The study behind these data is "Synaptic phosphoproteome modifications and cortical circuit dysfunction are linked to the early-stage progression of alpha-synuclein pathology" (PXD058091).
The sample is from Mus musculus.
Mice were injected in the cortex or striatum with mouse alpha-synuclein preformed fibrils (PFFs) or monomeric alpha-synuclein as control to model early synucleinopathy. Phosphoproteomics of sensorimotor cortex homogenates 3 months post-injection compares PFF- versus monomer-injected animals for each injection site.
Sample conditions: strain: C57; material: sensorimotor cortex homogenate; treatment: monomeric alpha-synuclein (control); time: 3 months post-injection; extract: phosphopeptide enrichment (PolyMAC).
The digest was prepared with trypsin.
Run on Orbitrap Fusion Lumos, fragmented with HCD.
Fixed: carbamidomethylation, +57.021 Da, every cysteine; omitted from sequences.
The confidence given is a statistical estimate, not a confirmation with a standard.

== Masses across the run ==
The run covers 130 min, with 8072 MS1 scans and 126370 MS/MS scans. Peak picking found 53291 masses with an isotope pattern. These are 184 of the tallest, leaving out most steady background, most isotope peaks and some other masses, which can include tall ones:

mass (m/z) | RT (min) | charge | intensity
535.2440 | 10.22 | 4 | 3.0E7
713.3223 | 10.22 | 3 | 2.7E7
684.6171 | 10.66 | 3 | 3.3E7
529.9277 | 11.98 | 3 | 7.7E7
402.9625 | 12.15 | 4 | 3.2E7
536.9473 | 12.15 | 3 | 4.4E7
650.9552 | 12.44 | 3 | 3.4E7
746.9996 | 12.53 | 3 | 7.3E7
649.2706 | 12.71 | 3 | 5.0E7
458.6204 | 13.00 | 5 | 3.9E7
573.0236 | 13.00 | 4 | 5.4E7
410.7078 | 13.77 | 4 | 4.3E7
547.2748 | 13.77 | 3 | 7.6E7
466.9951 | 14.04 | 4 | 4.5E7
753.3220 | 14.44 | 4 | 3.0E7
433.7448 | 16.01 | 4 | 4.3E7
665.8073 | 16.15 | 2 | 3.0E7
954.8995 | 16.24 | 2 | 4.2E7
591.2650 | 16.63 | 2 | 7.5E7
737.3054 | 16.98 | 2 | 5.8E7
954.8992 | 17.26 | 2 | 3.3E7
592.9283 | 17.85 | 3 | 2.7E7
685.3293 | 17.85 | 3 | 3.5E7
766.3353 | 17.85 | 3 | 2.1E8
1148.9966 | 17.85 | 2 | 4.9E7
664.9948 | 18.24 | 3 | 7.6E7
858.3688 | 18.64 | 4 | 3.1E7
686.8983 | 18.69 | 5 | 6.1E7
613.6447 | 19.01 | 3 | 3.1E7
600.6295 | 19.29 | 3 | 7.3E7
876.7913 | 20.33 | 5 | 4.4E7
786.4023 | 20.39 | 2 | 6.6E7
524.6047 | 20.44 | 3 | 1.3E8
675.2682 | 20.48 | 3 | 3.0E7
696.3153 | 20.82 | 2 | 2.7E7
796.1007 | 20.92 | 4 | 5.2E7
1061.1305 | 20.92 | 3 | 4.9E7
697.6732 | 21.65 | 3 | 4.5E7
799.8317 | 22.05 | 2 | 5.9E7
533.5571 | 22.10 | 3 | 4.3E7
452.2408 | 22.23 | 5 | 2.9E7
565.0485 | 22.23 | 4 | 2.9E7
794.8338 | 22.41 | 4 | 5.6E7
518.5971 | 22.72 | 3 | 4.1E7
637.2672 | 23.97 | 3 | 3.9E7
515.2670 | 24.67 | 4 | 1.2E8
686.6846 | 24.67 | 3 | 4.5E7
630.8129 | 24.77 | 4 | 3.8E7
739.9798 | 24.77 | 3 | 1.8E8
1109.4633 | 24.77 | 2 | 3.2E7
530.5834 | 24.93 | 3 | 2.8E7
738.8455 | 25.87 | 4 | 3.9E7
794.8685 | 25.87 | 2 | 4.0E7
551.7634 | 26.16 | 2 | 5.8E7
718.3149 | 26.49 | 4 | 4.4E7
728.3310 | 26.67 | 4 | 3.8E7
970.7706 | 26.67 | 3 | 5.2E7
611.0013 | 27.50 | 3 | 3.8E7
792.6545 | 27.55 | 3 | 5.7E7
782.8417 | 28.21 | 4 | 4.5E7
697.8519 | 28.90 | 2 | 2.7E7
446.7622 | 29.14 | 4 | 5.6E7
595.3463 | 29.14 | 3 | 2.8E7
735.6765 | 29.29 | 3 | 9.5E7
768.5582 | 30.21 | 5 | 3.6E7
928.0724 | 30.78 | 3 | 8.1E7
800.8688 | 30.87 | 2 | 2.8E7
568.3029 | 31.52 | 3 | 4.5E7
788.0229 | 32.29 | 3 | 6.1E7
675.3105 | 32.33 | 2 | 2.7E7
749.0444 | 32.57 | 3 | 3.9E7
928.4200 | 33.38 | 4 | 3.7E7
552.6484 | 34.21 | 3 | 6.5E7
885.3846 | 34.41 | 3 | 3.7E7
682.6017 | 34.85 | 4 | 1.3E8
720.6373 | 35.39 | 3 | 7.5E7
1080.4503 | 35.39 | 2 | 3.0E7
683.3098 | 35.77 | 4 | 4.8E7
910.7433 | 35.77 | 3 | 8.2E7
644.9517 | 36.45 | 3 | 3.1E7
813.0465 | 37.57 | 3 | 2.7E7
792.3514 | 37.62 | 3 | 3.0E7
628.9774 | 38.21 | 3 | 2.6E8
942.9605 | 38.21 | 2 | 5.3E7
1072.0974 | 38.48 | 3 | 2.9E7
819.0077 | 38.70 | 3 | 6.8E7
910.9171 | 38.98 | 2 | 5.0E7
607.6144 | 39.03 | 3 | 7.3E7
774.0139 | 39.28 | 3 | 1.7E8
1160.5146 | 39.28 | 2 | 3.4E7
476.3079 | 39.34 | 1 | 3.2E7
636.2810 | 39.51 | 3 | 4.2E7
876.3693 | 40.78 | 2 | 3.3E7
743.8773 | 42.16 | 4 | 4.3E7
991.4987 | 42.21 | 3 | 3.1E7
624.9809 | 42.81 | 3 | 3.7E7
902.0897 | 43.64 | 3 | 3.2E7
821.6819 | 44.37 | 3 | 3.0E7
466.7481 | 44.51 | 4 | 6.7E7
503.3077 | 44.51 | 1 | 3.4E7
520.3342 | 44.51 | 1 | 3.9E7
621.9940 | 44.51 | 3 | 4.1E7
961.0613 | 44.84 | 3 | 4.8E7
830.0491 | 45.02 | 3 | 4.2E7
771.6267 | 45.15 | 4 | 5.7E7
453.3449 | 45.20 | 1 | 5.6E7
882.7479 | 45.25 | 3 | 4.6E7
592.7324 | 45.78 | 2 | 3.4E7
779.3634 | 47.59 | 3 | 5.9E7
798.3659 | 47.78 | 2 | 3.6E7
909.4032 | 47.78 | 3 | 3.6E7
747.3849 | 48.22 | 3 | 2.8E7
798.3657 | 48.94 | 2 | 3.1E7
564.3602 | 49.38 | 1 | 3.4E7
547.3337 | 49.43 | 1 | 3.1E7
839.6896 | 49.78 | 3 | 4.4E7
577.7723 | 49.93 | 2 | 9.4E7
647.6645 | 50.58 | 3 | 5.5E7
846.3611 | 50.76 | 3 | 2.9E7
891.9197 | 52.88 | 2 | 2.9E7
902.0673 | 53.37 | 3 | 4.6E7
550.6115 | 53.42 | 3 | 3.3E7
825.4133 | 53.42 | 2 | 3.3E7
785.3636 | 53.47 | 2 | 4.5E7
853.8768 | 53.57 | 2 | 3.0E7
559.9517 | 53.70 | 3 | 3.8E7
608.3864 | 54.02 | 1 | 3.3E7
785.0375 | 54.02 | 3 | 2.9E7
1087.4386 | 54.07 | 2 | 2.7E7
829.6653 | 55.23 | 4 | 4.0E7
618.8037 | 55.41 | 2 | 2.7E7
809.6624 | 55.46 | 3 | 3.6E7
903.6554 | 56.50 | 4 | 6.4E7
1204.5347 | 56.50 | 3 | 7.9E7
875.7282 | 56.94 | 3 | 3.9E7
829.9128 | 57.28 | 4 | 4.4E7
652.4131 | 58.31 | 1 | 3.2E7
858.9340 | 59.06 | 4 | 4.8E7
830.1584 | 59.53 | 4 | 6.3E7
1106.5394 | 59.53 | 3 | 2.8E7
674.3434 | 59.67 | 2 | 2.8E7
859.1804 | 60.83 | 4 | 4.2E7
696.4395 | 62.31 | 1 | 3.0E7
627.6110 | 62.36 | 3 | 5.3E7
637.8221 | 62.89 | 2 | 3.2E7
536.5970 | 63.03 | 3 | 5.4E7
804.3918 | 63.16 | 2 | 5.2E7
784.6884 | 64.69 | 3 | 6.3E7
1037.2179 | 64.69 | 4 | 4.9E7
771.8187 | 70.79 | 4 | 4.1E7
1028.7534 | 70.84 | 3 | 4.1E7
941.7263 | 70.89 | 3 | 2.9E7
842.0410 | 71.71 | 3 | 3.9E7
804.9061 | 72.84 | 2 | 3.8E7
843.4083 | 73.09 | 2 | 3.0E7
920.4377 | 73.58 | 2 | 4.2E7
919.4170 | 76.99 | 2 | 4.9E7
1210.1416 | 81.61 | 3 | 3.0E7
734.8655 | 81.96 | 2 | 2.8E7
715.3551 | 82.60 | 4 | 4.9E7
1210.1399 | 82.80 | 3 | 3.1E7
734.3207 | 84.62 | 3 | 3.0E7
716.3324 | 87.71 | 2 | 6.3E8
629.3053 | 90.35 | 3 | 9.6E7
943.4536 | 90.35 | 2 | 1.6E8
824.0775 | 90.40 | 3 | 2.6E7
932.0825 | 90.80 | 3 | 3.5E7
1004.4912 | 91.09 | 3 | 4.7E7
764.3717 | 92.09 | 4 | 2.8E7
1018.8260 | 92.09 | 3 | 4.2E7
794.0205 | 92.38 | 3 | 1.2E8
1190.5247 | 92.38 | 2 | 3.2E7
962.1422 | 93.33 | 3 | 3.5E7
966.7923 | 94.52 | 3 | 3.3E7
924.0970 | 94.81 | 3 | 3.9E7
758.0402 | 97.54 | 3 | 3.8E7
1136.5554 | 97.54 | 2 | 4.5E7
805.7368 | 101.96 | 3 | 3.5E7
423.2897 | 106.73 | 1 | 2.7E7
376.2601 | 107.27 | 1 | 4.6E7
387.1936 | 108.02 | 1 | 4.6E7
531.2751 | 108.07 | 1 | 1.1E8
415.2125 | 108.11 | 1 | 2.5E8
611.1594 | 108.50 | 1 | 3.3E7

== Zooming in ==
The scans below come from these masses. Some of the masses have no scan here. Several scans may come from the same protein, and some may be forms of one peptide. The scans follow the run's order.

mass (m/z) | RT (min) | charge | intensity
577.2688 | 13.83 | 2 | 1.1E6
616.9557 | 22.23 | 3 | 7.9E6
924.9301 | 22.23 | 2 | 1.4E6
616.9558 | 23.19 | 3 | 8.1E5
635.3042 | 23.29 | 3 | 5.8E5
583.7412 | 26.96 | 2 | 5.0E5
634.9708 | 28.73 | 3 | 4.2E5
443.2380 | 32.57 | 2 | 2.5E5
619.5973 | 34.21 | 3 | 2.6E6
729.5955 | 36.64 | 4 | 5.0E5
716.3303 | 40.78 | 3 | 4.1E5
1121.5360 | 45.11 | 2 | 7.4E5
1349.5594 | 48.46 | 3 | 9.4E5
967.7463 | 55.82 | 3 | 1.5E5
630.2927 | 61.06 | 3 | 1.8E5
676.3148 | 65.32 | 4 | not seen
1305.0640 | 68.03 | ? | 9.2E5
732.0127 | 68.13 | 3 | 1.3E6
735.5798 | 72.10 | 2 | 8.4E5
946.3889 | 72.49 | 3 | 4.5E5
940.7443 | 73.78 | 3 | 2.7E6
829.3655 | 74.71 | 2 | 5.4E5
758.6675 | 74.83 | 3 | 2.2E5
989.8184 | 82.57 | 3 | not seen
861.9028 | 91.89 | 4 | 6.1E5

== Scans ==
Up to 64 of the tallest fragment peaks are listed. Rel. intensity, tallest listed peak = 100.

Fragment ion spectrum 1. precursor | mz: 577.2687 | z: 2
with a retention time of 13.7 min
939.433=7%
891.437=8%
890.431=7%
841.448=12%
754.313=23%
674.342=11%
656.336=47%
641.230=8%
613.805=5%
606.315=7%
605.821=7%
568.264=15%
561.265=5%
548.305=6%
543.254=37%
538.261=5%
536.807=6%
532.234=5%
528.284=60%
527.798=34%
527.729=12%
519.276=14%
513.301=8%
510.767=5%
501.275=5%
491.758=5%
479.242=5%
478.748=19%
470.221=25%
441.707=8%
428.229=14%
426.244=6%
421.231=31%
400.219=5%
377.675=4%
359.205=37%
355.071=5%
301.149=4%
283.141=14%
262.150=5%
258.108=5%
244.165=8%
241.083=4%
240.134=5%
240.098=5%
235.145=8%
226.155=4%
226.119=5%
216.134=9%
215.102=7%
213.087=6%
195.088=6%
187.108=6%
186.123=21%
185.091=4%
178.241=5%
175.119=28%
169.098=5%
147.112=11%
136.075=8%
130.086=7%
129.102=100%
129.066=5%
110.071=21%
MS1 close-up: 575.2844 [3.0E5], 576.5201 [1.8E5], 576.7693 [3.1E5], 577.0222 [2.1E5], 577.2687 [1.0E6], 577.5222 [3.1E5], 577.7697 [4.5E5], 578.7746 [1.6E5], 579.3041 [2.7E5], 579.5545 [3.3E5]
Annotated peaks: y_1 +R = 175.12 | y_2 +S = 262.15 | y_3 +P = 359.21 | y_5 +DS(ph) = 641.23 | y_6 +L = 754.31 | y_7^2 +K = 441.71 | y_8 +G = 939.43 | y_8^2 = 470.22 | y_9^2 +D = 527.73 | b_2 +VD = 215.10 | b_4 +GK = 400.22 | b_5 +L = 513.30 | y_4-H3PO4 = 428.23 | y_5-H3PO4 = 543.25 | y_6-H3PO4 = 656.34 | y_8-H3PO4 = 841.45 | y_8-H3PO4^2 = 421.23 | y_9-H3PO4^2 = 478.75 | a_2 = 187.11 | prec-H3PO4^2 = 528.28 | prec-H2O^2 = 568.26 | internal PS = 185.09 | internal GK = 186.12 | internal DGK = 301.15
Sequences that fit:
#1 VDGKLDS(ph)PSR [99%]
From: Phospholipid transfer protein C2CD2L (C2cd2l, Q80X80)

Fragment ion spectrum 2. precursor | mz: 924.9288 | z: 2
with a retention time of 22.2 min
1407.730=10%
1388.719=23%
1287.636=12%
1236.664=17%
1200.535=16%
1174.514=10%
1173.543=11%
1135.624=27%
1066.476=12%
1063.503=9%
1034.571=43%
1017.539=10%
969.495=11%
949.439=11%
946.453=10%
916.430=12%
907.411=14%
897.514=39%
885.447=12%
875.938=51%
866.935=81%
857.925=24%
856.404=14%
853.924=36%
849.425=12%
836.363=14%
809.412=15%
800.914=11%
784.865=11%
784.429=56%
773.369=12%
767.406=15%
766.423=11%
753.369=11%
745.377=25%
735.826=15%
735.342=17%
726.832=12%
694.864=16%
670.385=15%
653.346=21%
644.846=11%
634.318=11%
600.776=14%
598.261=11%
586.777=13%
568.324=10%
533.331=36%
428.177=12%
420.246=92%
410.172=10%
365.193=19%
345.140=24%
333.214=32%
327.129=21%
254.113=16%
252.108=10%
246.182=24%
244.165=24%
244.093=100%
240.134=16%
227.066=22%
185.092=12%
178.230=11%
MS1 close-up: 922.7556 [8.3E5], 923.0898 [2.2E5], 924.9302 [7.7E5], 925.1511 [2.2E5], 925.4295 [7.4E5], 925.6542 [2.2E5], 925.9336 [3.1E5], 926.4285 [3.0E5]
Annotated peaks: y_2 +VK = 246.18 | y_3 +S = 333.21 | y_4 +S = 420.25 | y_5 +I = 533.33 | y_6 +H = 670.39 | y_7 +N = 784.43 | y_8 +I = 897.51 | y_9 +H = 1034.57 | y_10 +T = 1135.62 | y_10^2 = 568.32 | y_11 +T = 1236.66 | b_2 +DQ = 244.09 | b_3 +T = 345.14 | y_7-H2O = 766.42 | y_7-NH3 = 767.41 | y_9-NH3 = 1017.54 | y_12-H3PO4^2 = 653.35 | b_2-NH3 = 227.07 | b_3-H2O = 327.13 | b_4-H2O = 428.18 | prec-H3PO4^2 = 875.94 | internal NH = 252.11 | internal HIN = 365.19
Sequences that fit:
#1 DQTTS(ph)TTHINHISSVK [90%]
#2 DQTT(ph)STTHINHISSVK [5%]
Localization is not certain.
From: Protein FAM171B (Fam171b, Q14CH0)

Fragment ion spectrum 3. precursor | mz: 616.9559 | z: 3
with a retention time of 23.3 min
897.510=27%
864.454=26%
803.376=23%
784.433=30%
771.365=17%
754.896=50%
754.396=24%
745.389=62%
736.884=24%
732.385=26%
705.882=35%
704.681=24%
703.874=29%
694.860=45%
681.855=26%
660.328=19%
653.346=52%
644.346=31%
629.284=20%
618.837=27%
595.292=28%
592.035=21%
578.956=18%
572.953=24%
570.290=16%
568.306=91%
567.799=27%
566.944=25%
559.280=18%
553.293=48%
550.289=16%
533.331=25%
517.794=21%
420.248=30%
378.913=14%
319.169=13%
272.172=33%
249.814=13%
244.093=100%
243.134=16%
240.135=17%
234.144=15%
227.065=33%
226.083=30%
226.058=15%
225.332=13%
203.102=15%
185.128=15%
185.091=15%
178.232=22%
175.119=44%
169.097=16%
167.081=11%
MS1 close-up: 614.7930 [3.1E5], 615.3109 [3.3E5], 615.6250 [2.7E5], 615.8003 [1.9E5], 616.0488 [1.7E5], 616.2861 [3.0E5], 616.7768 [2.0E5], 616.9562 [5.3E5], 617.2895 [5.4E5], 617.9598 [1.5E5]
The same neutral mass as scan 2, at another charge. Shared peaks include that scan's b_2, y_4, y_5, y_7 and y_8.
Annotated peaks: y_4 = 420.25 | y_5 +I = 533.33 | y_7 +NH = 784.43 | y_8 +I = 897.51 | y_9^2 +H = 517.79 | y_10^2 +T = 568.31 | y_11^2 +T = 618.84 | y_14^2 +TTS(ph) = 803.38 | b_2 +DQ = 244.09 | y_12-H3PO4^2 = 653.35 | y_13-H3PO4^2 = 703.87 | y_14-H3PO4^2 = 754.40 | b_2-H2O = 226.08 | b_2-NH3 = 227.07
Sequences that fit:
#1 DQTTS(ph)TTHINHISSVK [85%]
#2 DQTT(ph)STTHINHISSVK [5%]
#3 DQTTST(ph)THINHISSVK [5%]
Localization is not certain.
From: Protein FAM171B (Fam171b, Q14CH0)

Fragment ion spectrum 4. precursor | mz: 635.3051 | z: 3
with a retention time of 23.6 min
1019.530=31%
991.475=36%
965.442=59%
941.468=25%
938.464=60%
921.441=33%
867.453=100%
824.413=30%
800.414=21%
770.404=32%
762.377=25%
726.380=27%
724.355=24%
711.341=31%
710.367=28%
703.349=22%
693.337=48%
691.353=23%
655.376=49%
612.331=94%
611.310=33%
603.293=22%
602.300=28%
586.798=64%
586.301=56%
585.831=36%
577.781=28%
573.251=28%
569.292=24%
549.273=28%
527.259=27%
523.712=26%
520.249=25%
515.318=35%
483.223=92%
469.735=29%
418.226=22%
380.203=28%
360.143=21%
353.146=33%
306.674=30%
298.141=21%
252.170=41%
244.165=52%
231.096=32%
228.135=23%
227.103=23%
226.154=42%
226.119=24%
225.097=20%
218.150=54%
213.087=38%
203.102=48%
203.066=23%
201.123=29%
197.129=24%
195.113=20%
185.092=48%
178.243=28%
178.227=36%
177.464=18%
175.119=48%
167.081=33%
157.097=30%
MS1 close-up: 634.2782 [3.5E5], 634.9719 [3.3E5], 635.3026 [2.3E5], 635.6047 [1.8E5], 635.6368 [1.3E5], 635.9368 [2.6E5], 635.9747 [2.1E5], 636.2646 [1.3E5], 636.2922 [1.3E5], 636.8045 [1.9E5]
Annotated peaks: y_2 +AK = 218.15 | y_5 +PVT = 515.32 | y_9 = 965.44 | y_9^2 = 483.22 | b_5 = 527.26 | b_7 +PS = 711.34 | b_8 +L = 824.41 | b_9 +N = 938.46 | b_9^2 = 469.74 | y_2-NH3 = 201.12 | y_7-H3PO4 = 655.38 | y_8-H3PO4 = 770.40 | y_9-H3PO4 = 867.45 | b_7-H2O = 693.34 | b_9-NH3 = 921.44 | prec-H3PO4^3 = 602.30
Sequences that fit:
#1 KSHSSPSLNPDAS(ph)PVTAK as its M+1 isotope [90%]
From: PH and SEC7 domain-containing protein 3 (Psd3, Q2PFD7)

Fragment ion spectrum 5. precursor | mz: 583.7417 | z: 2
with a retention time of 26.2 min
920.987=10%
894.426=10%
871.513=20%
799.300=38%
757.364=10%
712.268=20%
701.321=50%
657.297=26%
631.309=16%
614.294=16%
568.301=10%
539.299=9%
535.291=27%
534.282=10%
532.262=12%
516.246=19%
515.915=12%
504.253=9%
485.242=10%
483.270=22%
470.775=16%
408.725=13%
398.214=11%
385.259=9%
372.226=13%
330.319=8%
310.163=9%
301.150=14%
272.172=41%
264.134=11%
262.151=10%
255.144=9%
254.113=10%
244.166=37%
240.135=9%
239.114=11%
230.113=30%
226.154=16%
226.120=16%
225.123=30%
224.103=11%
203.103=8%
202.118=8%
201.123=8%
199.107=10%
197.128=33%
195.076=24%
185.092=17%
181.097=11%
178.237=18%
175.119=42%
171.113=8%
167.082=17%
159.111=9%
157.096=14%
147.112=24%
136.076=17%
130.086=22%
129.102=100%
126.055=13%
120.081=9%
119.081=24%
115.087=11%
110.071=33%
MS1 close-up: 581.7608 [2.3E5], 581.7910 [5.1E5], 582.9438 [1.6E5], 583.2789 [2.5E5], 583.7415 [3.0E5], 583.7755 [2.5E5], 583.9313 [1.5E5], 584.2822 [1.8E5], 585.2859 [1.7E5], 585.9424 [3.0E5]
Annotated peaks: -
Sequences that fit: unassigned

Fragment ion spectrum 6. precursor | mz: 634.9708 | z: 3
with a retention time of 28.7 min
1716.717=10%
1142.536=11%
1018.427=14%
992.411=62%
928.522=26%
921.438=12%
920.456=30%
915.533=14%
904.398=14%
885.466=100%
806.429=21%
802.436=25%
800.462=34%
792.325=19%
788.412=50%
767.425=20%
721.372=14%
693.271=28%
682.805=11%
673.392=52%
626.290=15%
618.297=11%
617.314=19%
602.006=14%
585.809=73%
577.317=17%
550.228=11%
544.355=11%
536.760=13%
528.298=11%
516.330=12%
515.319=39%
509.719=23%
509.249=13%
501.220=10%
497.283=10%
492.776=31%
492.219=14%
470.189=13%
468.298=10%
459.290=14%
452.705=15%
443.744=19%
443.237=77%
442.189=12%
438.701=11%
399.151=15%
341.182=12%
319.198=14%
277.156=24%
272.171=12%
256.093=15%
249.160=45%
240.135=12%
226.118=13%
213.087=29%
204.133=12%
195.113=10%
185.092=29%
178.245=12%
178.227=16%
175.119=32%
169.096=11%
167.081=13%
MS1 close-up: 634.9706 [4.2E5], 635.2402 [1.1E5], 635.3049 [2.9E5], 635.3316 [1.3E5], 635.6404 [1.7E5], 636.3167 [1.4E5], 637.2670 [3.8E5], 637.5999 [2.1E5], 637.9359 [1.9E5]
Annotated peaks: y_3 +TAK = 319.20 | y_5 +PV = 515.32 | y_7 +AS = 673.39 | y_8 +D = 788.41 | y_9 +P = 885.47 | y_9^2 = 443.24 | b_8 = 904.40 | b_8^2 = 452.71 | b_9 +N = 1018.43 | b_9^2 = 509.72 | y_5-H2O^2 = 249.16 | b_5-H3PO4 = 509.25 | b_8-H3PO4 = 806.43 | b_9-H3PO4 = 920.46
Sequences that fit:
#1 KSHSS(ph)PSLNPDASPVTAK [50%]
#2 KS(ph)HSSPSLNPDASPVTAK [20%]
#3 KSHS(ph)SPSLNPDASPVTAK [20%]
Localization is not certain.
From: PH and SEC7 domain-containing protein 3 (Psd3, Q2PFD7)

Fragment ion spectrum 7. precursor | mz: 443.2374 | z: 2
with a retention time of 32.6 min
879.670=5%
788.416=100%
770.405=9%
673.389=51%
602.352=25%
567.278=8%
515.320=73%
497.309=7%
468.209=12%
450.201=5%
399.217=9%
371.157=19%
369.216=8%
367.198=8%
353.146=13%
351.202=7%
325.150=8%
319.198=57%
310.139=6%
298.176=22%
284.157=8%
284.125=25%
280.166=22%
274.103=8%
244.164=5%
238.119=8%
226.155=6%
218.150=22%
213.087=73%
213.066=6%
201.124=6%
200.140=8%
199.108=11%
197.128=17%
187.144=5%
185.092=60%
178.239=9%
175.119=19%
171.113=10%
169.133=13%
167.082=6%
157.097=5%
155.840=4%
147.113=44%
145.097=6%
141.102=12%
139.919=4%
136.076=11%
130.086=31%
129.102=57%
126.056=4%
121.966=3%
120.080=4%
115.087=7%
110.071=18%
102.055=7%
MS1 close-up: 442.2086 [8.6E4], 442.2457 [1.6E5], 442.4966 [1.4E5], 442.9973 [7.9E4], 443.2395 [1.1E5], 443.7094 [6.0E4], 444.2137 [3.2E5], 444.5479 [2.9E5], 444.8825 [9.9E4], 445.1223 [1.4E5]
Annotated peaks: y_1 +K = 147.11 | y_2 +A = 218.15 | y_3 +T = 319.20 | y_5 +PV = 515.32 | y_6 +S = 602.35 | y_7 +A = 673.39 | y_8 +D = 788.42 | b_2 +PD = 213.09 | b_3 +A = 284.13 | b_4 +S = 371.16 | b_5 +P = 468.21 | b_6 +V = 567.28 | y_1-H2O = 129.10 | y_1-NH3 = 130.09 | y_2-H2O = 200.14 | y_2-NH3 = 201.12 | y_5-H2O = 497.31 | y_8-H2O = 770.41 | b_4-H2O = 353.15 | b_5-H2O = 450.20 | a_2 = 185.09 | internal PV-CO = 169.13 | internal PV = 197.13 | internal DAS = 274.10 | internal PVT-H2O = 280.17 | internal PVT = 298.18 | internal PVTA = 369.22
Sequences that fit:
#1 PDASPVTAK [99%]
From: PH and SEC7 domain-containing protein 3 (Psd3, Q2PFD7)

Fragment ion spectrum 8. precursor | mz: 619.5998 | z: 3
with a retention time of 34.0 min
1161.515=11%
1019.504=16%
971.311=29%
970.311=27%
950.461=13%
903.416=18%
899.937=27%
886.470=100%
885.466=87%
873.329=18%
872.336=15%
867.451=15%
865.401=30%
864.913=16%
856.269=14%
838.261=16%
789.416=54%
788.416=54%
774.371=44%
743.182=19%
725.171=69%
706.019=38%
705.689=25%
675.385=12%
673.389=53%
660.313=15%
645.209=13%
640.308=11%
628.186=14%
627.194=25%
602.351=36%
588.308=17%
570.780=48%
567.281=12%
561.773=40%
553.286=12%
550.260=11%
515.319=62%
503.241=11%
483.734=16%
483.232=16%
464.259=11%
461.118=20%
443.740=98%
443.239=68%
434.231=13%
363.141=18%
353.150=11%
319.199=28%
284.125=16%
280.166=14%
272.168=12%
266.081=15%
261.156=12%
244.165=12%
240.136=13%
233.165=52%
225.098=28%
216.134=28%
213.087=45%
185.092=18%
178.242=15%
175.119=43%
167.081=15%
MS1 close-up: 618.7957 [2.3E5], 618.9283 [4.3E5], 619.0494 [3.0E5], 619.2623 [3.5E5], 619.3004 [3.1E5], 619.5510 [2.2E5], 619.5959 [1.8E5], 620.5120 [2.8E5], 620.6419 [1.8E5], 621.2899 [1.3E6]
Annotated peaks: y_3 +TAK = 319.20 | y_5 +PV = 515.32 | y_6 +S = 602.35 | y_7 +A = 673.39 | y_8 +D = 788.42 | y_9 +P = 885.47 | y_9^2 = 443.24 | b_2 +SH = 225.10 | b_6 = 743.18 | b_7 +L = 856.27 | b_8 +N = 970.31 | y_9-H2O = 867.45 | y_9-H2O^2 = 434.23 | b_4-H3PO4 = 461.12 | b_6-H3PO4 = 645.21 | b_6-H2O = 725.17 | b_7-H2O = 838.26 | b_8-H3PO4 = 872.34 | internal PDA = 284.13 | internal PDASPV = 567.28 | y_9^2 isotope = 443.74 | y_8 isotope = 789.42 | y_9 isotope = 886.47 | b_8 isotope = 971.31
Sequences that fit:
#1 SHS(ph)S(ph)PSLNPDASPVTAK as its M+2 isotope [85%]
#2 S(ph)HSS(ph)PSLNPDASPVTAK as its M+2 isotope [10%]
Localization is not certain.
From: PH and SEC7 domain-containing protein 3 (Psd3, Q2PFD7)

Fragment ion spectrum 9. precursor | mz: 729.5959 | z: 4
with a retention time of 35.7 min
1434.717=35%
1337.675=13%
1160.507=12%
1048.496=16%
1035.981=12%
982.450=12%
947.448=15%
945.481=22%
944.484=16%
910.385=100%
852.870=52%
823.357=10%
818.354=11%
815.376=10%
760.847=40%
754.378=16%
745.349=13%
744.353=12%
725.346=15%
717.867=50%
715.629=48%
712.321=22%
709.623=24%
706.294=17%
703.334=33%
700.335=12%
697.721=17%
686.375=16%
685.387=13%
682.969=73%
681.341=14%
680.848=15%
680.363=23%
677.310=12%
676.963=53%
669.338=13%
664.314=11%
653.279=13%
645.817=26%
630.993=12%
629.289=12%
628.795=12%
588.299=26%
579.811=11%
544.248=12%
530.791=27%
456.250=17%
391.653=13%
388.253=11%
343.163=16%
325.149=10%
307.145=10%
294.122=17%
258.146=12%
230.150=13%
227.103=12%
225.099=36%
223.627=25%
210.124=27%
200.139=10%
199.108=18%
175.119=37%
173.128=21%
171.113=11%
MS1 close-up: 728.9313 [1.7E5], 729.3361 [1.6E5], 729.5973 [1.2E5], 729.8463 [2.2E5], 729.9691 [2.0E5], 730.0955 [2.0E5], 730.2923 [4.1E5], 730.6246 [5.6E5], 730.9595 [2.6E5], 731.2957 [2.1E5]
Annotated peaks: y_3 +QIK = 388.25 | y_11 = 1337.68 | y_11^2 = 669.34 | y_12 +P = 1434.72 | y_12^2 = 717.87 | y_16^2 = 945.48 | b_2 +SH = 225.10 | b_3-H3PO4 = 294.12 | b_6-H3PO4 = 629.29 | prec-NH3^4 = 725.35
Sequences that fit:
#1 SHS(ph)PTHTPTPETKPPTEDELHQQIK [65%]
#2 SHSPTHT(ph)PTPETKPPTEDELHQQIK [10%]
#3 SHSPTHTPT(ph)PETKPPTEDELHQQIK [10%]
Localization is not certain.
From: Regulator of G-protein signaling 7 (Rgs7, O54829)

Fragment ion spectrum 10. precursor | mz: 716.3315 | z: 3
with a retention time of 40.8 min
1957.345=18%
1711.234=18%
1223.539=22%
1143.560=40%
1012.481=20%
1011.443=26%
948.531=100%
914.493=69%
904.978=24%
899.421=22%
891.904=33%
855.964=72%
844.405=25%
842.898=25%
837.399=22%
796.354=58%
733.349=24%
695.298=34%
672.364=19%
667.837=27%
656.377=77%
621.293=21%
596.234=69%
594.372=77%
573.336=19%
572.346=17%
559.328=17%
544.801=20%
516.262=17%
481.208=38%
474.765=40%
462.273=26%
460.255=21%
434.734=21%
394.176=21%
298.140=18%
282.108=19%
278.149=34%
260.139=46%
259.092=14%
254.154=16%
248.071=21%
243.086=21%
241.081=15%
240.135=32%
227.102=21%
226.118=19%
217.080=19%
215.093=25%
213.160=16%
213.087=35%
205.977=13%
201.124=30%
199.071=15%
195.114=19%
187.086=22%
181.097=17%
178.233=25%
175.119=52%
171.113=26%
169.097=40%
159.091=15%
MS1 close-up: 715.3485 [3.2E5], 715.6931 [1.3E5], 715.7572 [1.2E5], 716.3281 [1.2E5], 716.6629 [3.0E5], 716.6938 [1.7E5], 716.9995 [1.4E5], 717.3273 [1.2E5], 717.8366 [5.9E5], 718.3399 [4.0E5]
Annotated peaks: y_3 +SCK = 394.18 | y_4 +S = 481.21 | y_5 +D = 596.23 | y_6 +V = 695.30 | y_7 +T = 796.35 | y_9 +SQ = 1011.44 | y_11 +PD = 1223.54 | b_2 +VA = 171.11 | b_5 +PPP = 462.27 | b_6 +P = 559.33 | y_16-H3PO4^2 = 842.90
Sequences that fit:
#1 VAPPPPALT(ph)PDSQTVDSSCK [99%]
From: Splicing factor, arginine/serine-rich 19 (Scaf1, Q5U4C3)

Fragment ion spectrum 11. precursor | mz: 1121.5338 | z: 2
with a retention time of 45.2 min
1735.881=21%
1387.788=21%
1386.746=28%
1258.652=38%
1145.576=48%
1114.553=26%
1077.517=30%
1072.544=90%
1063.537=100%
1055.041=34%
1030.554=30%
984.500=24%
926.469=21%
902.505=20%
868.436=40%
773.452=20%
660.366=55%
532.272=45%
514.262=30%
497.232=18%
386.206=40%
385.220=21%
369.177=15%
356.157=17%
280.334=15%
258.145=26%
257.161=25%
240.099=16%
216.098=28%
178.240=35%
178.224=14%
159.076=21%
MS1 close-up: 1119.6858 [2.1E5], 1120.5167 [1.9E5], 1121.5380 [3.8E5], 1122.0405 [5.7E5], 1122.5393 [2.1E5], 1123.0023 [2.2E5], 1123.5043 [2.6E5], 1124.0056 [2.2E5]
Annotated peaks: y_4 = 532.27 | y_5 +K = 660.37 | y_6 +L = 773.45 | y_7 +E = 902.51 | y_8 +Q = 1030.55 | y_9 +D = 1145.58 | y_10 +L = 1258.65 | y_11 +K = 1386.75 | b_2 +SA = 159.08 | y_2-H2O = 257.16 | y_2-NH3 = 258.15 | y_3-H2O = 385.22 | y_3-NH3 = 386.21 | y_4-H2O = 514.26 | b_4-H2O = 356.16 | prec-H3PO4^2 = 1072.54 | internal SQ = 216.10
Sequences that fit:
#1 SASQS(ph)SLDKLDQELKEQQK [35%]
#2 SASQSS(ph)LDKLDQELKEQQK [35%]
#3 SAS(ph)QSSLDKLDQELKEQQK [25%]
Localization is not certain.
From: C-Jun-amino-terminal kinase-interacting protein 4 (Spag9, Q58A65)

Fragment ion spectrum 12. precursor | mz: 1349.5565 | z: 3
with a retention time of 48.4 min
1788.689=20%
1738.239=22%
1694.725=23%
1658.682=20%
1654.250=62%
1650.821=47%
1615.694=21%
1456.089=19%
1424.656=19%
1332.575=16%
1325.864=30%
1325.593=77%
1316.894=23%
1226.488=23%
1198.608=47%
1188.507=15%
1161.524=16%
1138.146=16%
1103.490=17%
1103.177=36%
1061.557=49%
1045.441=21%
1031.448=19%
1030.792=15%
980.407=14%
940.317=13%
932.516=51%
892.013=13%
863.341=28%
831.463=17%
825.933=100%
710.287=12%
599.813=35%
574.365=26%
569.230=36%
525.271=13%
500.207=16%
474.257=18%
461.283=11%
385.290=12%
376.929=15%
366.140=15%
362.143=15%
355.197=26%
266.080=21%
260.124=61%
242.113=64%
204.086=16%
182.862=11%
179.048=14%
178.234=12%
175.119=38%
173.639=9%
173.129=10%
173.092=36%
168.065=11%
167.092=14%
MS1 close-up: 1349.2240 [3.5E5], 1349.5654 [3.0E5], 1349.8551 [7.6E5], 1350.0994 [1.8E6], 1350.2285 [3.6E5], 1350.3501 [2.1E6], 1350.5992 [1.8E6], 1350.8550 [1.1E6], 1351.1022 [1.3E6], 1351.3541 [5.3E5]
Annotated peaks: y_1 +C = 179.05 | y_2 +S = 266.08 | y_7 = 863.34 | b_2 +TA = 173.09 | b_3 +S = 260.12 | b_5 +LT = 474.26 | b_3-H2O = 242.11 | b_4-H2O = 355.20 | b_13-H2O = 1226.49
Sequences that fit:
#1 TASLTSAS(ph)SVDGSRPQPCAHSDSSEGMGQVNHTMEVSC as its M+2 isotope [10%]
#2 TASLTSASS(ph)VDGSRPQPCAHSDSSEGMGQVNHTMEVSC as its M+2 isotope [10%]
#3 TASLTS(ph)ASSVDGSRPQPCAHSDSSEGMGQVNHTMEVSC as its M+2 isotope [10%]
#4 TASLTSASSVDGS(ph)RPQPCAHSDSSEGMGQVNHTMEVSC as its M+2 isotope [5%]
Localization is not certain.
From: Protein NDRG4 (Ndrg4, Q8BTG7), if the peptide is right

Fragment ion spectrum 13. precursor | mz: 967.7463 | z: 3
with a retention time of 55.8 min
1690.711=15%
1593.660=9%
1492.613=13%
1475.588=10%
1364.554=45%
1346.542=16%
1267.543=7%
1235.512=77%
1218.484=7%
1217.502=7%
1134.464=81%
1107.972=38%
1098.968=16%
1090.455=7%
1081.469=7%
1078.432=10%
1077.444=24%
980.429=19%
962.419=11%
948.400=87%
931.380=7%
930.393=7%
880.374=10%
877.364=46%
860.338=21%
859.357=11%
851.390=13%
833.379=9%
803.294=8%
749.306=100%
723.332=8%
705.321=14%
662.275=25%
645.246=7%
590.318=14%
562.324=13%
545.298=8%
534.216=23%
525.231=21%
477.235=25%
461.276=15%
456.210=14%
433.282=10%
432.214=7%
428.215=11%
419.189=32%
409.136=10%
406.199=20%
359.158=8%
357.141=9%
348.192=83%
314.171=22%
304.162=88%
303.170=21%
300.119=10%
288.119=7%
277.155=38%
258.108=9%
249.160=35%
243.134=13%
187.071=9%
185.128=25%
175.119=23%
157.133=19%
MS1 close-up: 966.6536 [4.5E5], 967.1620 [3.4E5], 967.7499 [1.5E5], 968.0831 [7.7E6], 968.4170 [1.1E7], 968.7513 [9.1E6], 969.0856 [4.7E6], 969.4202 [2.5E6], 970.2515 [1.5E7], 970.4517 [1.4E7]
Annotated peaks: -
Sequences that fit: not identified

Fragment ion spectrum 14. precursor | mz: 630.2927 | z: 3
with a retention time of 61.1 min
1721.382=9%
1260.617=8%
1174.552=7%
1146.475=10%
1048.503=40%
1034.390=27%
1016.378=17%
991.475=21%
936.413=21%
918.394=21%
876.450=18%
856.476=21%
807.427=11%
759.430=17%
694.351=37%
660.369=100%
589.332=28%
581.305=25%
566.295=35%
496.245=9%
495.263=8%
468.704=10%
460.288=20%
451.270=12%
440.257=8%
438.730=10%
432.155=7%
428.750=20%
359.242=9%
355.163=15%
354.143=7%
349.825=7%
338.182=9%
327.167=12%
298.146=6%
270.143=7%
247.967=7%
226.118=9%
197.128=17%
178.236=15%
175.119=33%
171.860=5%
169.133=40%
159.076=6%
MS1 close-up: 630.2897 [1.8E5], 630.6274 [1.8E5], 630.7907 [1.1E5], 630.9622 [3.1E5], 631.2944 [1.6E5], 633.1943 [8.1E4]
Annotated peaks: y_1 +R = 175.12 | y_3 +AI = 359.24 | y_4 +T = 460.29 | y_5 +E = 589.33 | y_6 +A = 660.37 | y_7 +V = 759.43 | y_8^2 +P = 428.75 | b_3 +ESH = 354.14 | b_9-NH3 = 1016.38 | internal SHL = 338.18
Sequences that fit:
#1 ESHLS(ph)NGLDPVAETAIR [85%]
#2 ES(ph)HLSNGLDPVAETAIR [5%]
Localization is not certain.
From: Phospholipid transfer protein C2CD2L (C2cd2l, Q80X80)

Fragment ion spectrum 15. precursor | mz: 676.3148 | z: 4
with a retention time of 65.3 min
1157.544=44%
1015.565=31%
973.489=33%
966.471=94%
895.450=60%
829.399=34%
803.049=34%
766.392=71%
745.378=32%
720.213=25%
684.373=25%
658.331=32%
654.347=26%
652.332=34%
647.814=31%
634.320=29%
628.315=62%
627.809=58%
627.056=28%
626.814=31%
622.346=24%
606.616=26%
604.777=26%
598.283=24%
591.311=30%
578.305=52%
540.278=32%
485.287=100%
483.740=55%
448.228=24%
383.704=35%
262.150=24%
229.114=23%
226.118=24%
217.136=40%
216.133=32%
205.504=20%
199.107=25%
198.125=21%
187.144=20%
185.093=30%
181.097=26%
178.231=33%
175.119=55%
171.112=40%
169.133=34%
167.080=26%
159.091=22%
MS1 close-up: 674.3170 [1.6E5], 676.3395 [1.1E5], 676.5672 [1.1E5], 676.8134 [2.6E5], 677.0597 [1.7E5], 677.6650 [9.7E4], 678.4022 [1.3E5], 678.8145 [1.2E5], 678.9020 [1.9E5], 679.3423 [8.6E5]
Annotated peaks: y_1 +R = 175.12 | y_4 +PNV = 485.29 | y_5 +H = 622.35 | y_7 +GS = 766.39 | y_7^2 = 383.70 | y_8 +E = 895.45 | y_8^2 = 448.23 | y_9 +A = 966.47 | y_9^2 = 483.74 | y_10^2 +I = 540.28 | y_12^2 +ST = 634.32 | b_2 +TP = 199.11 | b_2-H2O = 181.10 | a_2 = 171.11
Sequences that fit:
#1 TPS(ph)ELHNDNFSLSTIAEGSHPNVR [30%]
#2 T(ph)PSELHNDNFSLSTIAEGSHPNVR [30%]
#3 TPSELHNDNFS(ph)LSTIAEGSHPNVR [30%]
Localization is not certain.
From: Chondroitin sulfate proteoglycan 5 (Cspg5, Q71M36)

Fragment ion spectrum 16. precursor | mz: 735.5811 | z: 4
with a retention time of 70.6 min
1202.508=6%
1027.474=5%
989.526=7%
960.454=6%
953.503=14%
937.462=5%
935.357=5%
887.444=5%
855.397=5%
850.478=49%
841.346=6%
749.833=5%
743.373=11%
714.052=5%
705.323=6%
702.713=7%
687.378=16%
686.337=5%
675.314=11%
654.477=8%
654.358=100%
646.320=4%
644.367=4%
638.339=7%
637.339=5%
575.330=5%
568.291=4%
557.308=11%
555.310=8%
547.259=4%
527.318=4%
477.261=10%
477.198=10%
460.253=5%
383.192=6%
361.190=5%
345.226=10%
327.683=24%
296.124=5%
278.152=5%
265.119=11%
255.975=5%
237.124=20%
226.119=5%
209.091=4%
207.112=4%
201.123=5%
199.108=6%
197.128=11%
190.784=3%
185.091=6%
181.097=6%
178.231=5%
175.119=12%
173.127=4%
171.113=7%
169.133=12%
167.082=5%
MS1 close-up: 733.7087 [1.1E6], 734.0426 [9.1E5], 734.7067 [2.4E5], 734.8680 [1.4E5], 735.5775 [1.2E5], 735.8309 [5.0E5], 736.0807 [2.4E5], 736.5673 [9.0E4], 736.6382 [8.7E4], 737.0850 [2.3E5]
Annotated peaks: y_1 +R = 175.12 | y_3 +AV = 345.23 | y_4 +D = 460.25 | y_5 +P = 557.31 | y_6 +P = 654.36 | y_6^2 = 327.68 | y_8 +PV = 850.48 | b_2 +TY = 265.12 | y_6-NH3 = 637.34 | b_4-H3PO4 = 477.20 | b_8-H3PO4 = 935.36 | b_11-H3PO4 = 1202.51 | a_2 = 237.12 | internal PV-CO = 169.13 | internal GL = 171.11 | internal PT-H2O = 181.10 | internal PV = 197.13 | internal PT = 199.11 | internal QP = 226.12 | internal PGLD = 383.19 | internal PTFSNQ = 675.31
Sequences that fit:
#1 TYET(ph)PPPS(ph)PGLDPTFSNQPVPPDAVR [60%]
#2 TYET(ph)PPPSPGLDPTFS(ph)NQPVPPDAVR [10%]
#3 TYET(ph)PPPSPGLDPT(ph)FSNQPVPPDAVR [5%]
Localization is not certain.
From: MAGUK p55 subfamily member 2 (Mpp2, Q9WV34), if the peptide is right

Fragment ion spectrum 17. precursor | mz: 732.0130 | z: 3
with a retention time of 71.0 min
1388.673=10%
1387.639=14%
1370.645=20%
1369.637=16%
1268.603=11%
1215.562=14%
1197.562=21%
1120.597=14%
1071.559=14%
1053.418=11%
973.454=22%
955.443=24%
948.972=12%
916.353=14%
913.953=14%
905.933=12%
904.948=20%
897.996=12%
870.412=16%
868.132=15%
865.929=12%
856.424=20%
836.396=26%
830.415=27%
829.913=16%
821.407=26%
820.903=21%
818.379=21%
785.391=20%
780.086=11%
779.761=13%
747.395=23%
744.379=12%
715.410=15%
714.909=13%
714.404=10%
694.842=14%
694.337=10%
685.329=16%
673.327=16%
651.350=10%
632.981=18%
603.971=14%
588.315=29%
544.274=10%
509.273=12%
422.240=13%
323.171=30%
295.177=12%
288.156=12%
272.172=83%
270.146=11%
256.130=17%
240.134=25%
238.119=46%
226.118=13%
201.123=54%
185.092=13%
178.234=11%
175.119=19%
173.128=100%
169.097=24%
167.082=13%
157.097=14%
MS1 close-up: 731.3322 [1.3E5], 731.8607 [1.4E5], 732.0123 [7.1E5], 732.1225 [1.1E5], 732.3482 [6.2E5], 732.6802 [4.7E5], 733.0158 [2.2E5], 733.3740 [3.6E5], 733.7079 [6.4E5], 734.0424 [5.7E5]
Annotated peaks: y_1 +R = 175.12 | y_2 +P = 272.17 | y_7 = 916.35 | y_8 +H = 1053.42 | b_2 +SL = 201.12 | b_3 +S = 288.16 | y_7-H3PO4 = 818.38 | y_8-H3PO4 = 955.44 | y_10-H3PO4 = 1197.56 | y_11-H3PO4 = 1268.60 | y_12-H3PO4 = 1369.64 | y_12-H3PO4^2 = 685.33 | y_14-H3PO4^2 = 785.39 | y_15-H3PO4^2 = 820.90 | y_16-H3PO4^2 = 856.42 | y_17-H3PO4^2 = 904.95 | b_3-H2O = 270.15 | b_6-H2O = 509.27 | a_2 = 173.13 | internal SP-CO = 157.10 | internal SP-H2O = 167.08 | internal PA = 169.10 | internal SP = 185.09 | internal SPA-H2O = 238.12 | internal PAA = 240.13 | internal SPA = 256.13 | y_15-H3PO4^2 isotope = 821.41 | y_12-H3PO4 isotope = 1370.65
Sequences that fit:
#1 SLSPAATVTAELHYEQGS(ph)PR [95%]
From: Phospholipid transfer protein C2CD2L (C2cd2l, Q80X80)

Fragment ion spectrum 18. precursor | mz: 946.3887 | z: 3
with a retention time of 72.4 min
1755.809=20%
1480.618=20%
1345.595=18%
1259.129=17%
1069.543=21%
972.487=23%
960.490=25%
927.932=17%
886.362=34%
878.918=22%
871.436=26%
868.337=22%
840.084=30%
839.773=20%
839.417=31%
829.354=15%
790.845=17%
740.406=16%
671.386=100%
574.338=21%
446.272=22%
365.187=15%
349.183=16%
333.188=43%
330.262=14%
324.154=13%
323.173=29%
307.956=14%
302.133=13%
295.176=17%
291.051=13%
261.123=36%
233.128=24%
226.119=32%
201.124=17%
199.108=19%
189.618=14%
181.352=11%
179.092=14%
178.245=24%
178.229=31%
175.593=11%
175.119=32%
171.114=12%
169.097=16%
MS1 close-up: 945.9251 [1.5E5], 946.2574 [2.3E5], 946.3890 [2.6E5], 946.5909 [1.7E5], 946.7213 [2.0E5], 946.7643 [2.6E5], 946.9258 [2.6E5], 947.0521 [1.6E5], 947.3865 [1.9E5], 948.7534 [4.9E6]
Annotated peaks: y_1 +R = 175.12 | y_3 +SA = 333.19 | y_4 +L = 446.27 | y_6 +PQ = 671.39 | b_9 = 886.36 | y_7-H3PO4 = 740.41 | y_9-H3PO4 = 972.49 | y_10-H3PO4 = 1069.54 | y_13-H3PO4 = 1480.62 | internal PPE = 324.15
Sequences that fit:
#1 GPPEGSETMPYIDES(ph)PTMS(ph)PQLSAR [85%]
From: Active breakpoint cluster region-related protein (Abr, Q5SSL4)

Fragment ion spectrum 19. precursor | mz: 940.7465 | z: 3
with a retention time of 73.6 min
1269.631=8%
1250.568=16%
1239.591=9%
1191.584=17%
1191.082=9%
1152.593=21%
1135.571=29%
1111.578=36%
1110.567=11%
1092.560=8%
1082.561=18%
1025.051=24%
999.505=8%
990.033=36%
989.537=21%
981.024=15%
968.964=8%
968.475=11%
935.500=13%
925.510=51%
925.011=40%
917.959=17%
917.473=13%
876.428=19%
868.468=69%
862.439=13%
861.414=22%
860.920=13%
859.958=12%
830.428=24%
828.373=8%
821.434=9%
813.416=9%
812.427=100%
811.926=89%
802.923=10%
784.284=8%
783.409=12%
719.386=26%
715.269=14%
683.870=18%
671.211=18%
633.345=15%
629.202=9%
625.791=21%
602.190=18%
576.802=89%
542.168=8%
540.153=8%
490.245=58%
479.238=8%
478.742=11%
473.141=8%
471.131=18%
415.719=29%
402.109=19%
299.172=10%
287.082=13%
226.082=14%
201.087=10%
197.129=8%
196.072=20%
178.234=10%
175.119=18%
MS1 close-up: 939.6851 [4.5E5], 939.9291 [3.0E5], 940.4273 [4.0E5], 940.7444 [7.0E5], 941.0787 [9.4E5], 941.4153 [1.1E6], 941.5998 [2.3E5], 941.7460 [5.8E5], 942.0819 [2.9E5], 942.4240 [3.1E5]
Annotated peaks: y_1 +R = 175.12 | y_4 +PMS = 490.25 | y_7 +PSR = 830.43 | y_7^2 = 415.72 | y_11 = 1250.57 | y_11^2 = 625.79 | y_16^2 = 860.92 | y_17^2 +L = 917.47 | y_7-H2O = 812.43 | y_7-NH3 = 813.42 | y_9-H3PO4^2 = 478.74 | y_11-H3PO4 = 1152.59 | y_11-H3PO4^2 = 576.80 | y_12-H3PO4^2 = 633.35 | y_13-H3PO4^2 = 683.87 | y_14-H3PO4^2 = 719.39 | y_15-H3PO4^2 = 783.41 | y_16-H3PO4^2 = 811.93 | y_17-H3PO4^2 = 868.47 | y_18-H3PO4^2 = 925.01 | y_19-H3PO4^2 = 989.54 | y_20-H3PO4^2 = 1025.05 | y_21-H3PO4^2 = 1082.56 | y_23-H3PO4^2 = 1191.08 | internal PV = 197.13 | internal AE = 201.09 | internal LGQ = 299.17 | y_16^2 isotope = 861.41 | y_18-H3PO4^2 isotope = 925.51 | y_19-H3PO4^2 isotope = 990.03 | y_23-H3PO4^2 isotope = 1191.58
Sequences that fit:
#1 S(ph)SSCGDAELLGQATLPVGS(ph)PSRPMSR [35%]
#2 SS(ph)SCGDAELLGQATLPVGS(ph)PSRPMSR [30%]
#3 SSS(ph)CGDAELLGQATLPVGS(ph)PSRPMSR [30%]
Localization is not certain.
From: Phospholipid transfer protein C2CD2L (C2cd2l, Q80X80)

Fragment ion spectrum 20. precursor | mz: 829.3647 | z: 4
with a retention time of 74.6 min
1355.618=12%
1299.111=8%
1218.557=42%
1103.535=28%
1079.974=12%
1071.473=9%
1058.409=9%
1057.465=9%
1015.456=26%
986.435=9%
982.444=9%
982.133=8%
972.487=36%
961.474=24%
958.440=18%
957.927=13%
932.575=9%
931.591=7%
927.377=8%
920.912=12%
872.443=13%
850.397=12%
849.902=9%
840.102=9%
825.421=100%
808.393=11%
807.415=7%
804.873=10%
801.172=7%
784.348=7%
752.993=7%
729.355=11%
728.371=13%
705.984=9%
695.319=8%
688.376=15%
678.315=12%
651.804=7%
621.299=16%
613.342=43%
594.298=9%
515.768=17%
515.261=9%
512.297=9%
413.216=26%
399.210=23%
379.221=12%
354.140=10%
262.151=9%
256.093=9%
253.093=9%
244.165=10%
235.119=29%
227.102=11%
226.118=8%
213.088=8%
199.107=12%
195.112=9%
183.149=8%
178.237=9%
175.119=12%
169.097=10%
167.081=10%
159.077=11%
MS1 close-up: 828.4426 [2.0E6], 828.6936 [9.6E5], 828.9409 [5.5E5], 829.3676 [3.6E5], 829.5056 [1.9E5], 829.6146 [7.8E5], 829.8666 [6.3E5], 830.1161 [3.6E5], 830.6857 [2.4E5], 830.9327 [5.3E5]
Annotated peaks: y_1 +R = 175.12 | y_2 +S = 262.15 | y_3 +H = 399.21 | y_4 +I = 512.30 | y_5 +T = 613.34 | y_6 +D = 728.37 | y_7 +P = 825.42 | y_7^2 = 413.22 | y_8 +F = 972.49 | y_9 +M = 1103.54 | y_10 +D = 1218.56 | y_11 +H = 1355.62 | y_14^2 +LET = 849.90 | y_16^2 +SE = 957.93 | y_17^2 +D = 1015.46 | y_18^2 +E = 1079.97 | b_2 +AS = 159.08 | b_6 = 621.30 | b_7 +G = 678.32 | y_7-H2O = 807.42 | y_7-NH3 = 808.39 | y_13-H2O^2 = 784.35 | b_3-H2O = 256.09 | b_10-H3PO4 = 961.47 | b_13-H3PO4^2 = 651.80 | b_14-H3PO4^2 = 695.32 | b_20-H3PO4^2 = 1057.47 | prec-H3PO4^4 = 804.87 | internal PE-CO = 199.11 | internal DP = 213.09 | internal PE = 227.10 | internal PH = 235.12 | internal HD = 253.09 | internal THD = 354.14 | y_14^2 isotope = 850.40
Sequences that fit:
#1 ASDPHLGTLS(ph)PEDSELETHDMFPDTIHSR [85%]
#2 ASDPHLGT(ph)LSPEDSELETHDMFPDTIHSR [10%]
Localization is not certain.
From: Mitogen-activated protein kinase kinase kinase kinase 2 (Map4k2, Q61161)

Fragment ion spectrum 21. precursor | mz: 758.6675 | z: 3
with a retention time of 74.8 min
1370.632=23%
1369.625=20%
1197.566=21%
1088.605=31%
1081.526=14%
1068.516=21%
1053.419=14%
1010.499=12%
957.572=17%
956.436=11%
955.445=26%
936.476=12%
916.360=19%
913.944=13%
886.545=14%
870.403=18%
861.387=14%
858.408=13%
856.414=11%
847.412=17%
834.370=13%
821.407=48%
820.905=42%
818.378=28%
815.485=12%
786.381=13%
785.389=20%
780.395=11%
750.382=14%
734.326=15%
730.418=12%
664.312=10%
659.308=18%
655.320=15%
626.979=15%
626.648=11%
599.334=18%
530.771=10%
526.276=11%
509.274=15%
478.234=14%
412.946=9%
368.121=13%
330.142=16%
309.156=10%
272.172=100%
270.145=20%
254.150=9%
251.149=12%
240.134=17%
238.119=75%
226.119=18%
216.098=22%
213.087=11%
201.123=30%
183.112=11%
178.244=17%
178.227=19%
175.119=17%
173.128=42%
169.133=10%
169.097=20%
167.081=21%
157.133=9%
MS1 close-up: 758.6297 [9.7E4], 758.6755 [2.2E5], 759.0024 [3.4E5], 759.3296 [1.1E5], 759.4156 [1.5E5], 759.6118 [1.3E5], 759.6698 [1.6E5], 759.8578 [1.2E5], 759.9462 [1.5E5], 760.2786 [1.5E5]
Compared with scan 17, this peptide measures about 79.96 Da heavier. Recurring here: that scan's b_2, y_1, y_2, y_7 and y_8. Moved by the same mass: scan 17's b_3 to 368.12.
Annotated peaks: y_1 +R = 175.12 | y_2 +P = 272.17 | y_7 = 916.36 | y_8 +H = 1053.42 | y_12^2 = 734.33 | y_14^2 +TV = 834.37 | b_2 +SL = 201.12 | b_3 +S(ph) = 368.12 | y_5-H3PO4 = 526.28 | y_6-H3PO4 = 655.32 | y_7-H3PO4 = 818.38 | y_8-H3PO4 = 955.45 | y_9-H3PO4 = 1068.52 | y_10-H3PO4 = 1197.57 | y_12-H3PO4 = 1369.63 | y_14-H3PO4^2 = 785.39 | y_15-H3PO4^2 = 820.91 | y_15-NH3^2 = 861.39 | y_16-H3PO4^2 = 856.41 | b_2-H2O = 183.11 | b_3-H3PO4 = 270.15 | b_6-H3PO4 = 509.27 | b_11-H3PO4 = 1010.50 | a_2 = 173.13 | internal PA = 169.10 | internal PAA = 240.13 | internal LH = 251.15 | y_15-H3PO4^2 isotope = 821.41 | y_12-H3PO4 isotope = 1370.63
Sequences that fit:
#1 SLS(ph)PAATVTAELHYEQGS(ph)PR [90%]
#2 S(ph)LSPAATVTAELHYEQGS(ph)PR [10%]
Localization is not certain.
From: Phospholipid transfer protein C2CD2L (C2cd2l, Q80X80)

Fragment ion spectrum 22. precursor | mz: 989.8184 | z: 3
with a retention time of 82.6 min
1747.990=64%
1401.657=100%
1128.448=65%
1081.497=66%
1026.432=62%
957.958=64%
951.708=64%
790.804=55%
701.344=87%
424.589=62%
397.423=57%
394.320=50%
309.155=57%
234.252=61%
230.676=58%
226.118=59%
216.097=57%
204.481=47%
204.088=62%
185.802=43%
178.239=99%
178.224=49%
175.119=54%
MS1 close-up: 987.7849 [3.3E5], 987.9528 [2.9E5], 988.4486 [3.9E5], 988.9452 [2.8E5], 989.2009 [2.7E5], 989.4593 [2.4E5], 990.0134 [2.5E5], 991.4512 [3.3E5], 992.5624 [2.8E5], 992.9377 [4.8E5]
Annotated peaks: -
Sequences that fit: no peptide assigned

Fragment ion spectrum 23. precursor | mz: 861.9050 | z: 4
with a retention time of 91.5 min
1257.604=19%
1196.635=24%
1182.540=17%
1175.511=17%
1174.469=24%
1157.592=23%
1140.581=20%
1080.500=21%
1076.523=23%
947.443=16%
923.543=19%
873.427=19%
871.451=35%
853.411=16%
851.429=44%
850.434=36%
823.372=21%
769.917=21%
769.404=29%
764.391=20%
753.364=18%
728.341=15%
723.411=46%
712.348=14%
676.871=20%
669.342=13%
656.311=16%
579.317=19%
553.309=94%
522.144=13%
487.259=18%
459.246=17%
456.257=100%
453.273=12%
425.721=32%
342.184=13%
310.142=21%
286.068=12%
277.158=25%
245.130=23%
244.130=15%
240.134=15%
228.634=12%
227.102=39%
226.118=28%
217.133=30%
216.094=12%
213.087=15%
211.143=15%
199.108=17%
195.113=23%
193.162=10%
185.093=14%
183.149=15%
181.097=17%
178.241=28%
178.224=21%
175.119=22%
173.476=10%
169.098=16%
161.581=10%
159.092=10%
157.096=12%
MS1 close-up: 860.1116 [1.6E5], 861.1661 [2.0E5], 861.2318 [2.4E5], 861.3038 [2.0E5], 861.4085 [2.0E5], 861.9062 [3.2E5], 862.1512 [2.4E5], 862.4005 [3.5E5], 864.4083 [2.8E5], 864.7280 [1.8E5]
Annotated peaks: -
Sequences that fit: not identified

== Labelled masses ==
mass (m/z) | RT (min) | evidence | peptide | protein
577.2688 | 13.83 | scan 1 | VDGKLDS(ph)PSR | C2cd2l
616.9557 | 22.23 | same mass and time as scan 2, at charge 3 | DQTTS(ph)TTHINHISSVK (site uncertain) | Fam171b
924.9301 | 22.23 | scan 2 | DQTTS(ph)TTHINHISSVK (site uncertain) | Fam171b
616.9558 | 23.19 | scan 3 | DQTTS(ph)TTHINHISSVK (site uncertain) | Fam171b
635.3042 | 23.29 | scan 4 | KSHSSPSLNPDAS(ph)PVTAK as its M+1 isotope | Psd3
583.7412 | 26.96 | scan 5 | unknown | -
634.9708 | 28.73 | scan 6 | KSHSS(ph)PSLNPDASPVTAK (site uncertain) | Psd3
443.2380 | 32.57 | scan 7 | PDASPVTAK | Psd3
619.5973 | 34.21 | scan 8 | SHS(ph)S(ph)PSLNPDASPVTAK as its M+2 isotope (site uncertain) | Psd3
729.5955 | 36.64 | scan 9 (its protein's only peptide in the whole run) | SHS(ph)PTHTPTPETKPPTEDELHQQIK (site uncertain) | Rgs7 (rests on one peptide)
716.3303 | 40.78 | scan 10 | VAPPPPALT(ph)PDSQTVDSSCK | Scaf1
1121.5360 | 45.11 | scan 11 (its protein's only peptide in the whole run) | SASQS(ph)SLDKLDQELKEQQK (site uncertain) | Spag9 (rests on one peptide)
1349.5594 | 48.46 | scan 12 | TASLTSAS(ph)SVDGSRPQPCAHSDSSEGMGQVNHTMEVSC as its M+2 isotope (only a guess) | Ndrg4, if the peptide is right
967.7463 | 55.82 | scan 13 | unknown | -
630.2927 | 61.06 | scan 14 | ESHLS(ph)NGLDPVAETAIR (site uncertain) | C2cd2l
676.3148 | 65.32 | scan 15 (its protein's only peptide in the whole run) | TPS(ph)ELHNDNFSLSTIAEGSHPNVR (site uncertain) | Cspg5 (rests on one peptide)
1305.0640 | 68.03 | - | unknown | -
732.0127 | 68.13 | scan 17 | SLSPAATVTAELHYEQGS(ph)PR | C2cd2l
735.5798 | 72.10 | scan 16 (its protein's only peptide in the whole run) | TYET(ph)PPPS(ph)PGLDPTFSNQPVPPDAVR (uncertain) | Mpp2, if the peptide is right (rests on one peptide)
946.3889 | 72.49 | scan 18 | GPPEGSETMPYIDES(ph)PTMS(ph)PQLSAR | Abr
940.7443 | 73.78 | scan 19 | S(ph)SSCGDAELLGQATLPVGS(ph)PSRPMSR (site uncertain) | C2cd2l
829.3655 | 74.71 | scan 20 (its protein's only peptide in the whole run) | ASDPHLGTLS(ph)PEDSELETHDMFPDTIHSR (site uncertain) | Map4k2 (rests on one peptide)
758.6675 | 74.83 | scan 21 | SLS(ph)PAATVTAELHYEQGS(ph)PR (site uncertain) | C2cd2l
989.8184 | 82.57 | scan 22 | unknown | -
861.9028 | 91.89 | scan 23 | unknown | -

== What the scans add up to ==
- Scans 1, 14, 17, 19 and 21: 4 peptides of Phospholipid transfer protein C2CD2L (C2cd2l, Q80X80). These scans cover residues 356-381, 394-413, 458-467 and 498-514 of its 706 residues.
- Scans 4, 6, 7 and 8: 3 peptides of PH and SEC7 domain-containing protein 3 (Psd3, Q2PFD7). These scans cover residues 997-1014 of its 1037 residues.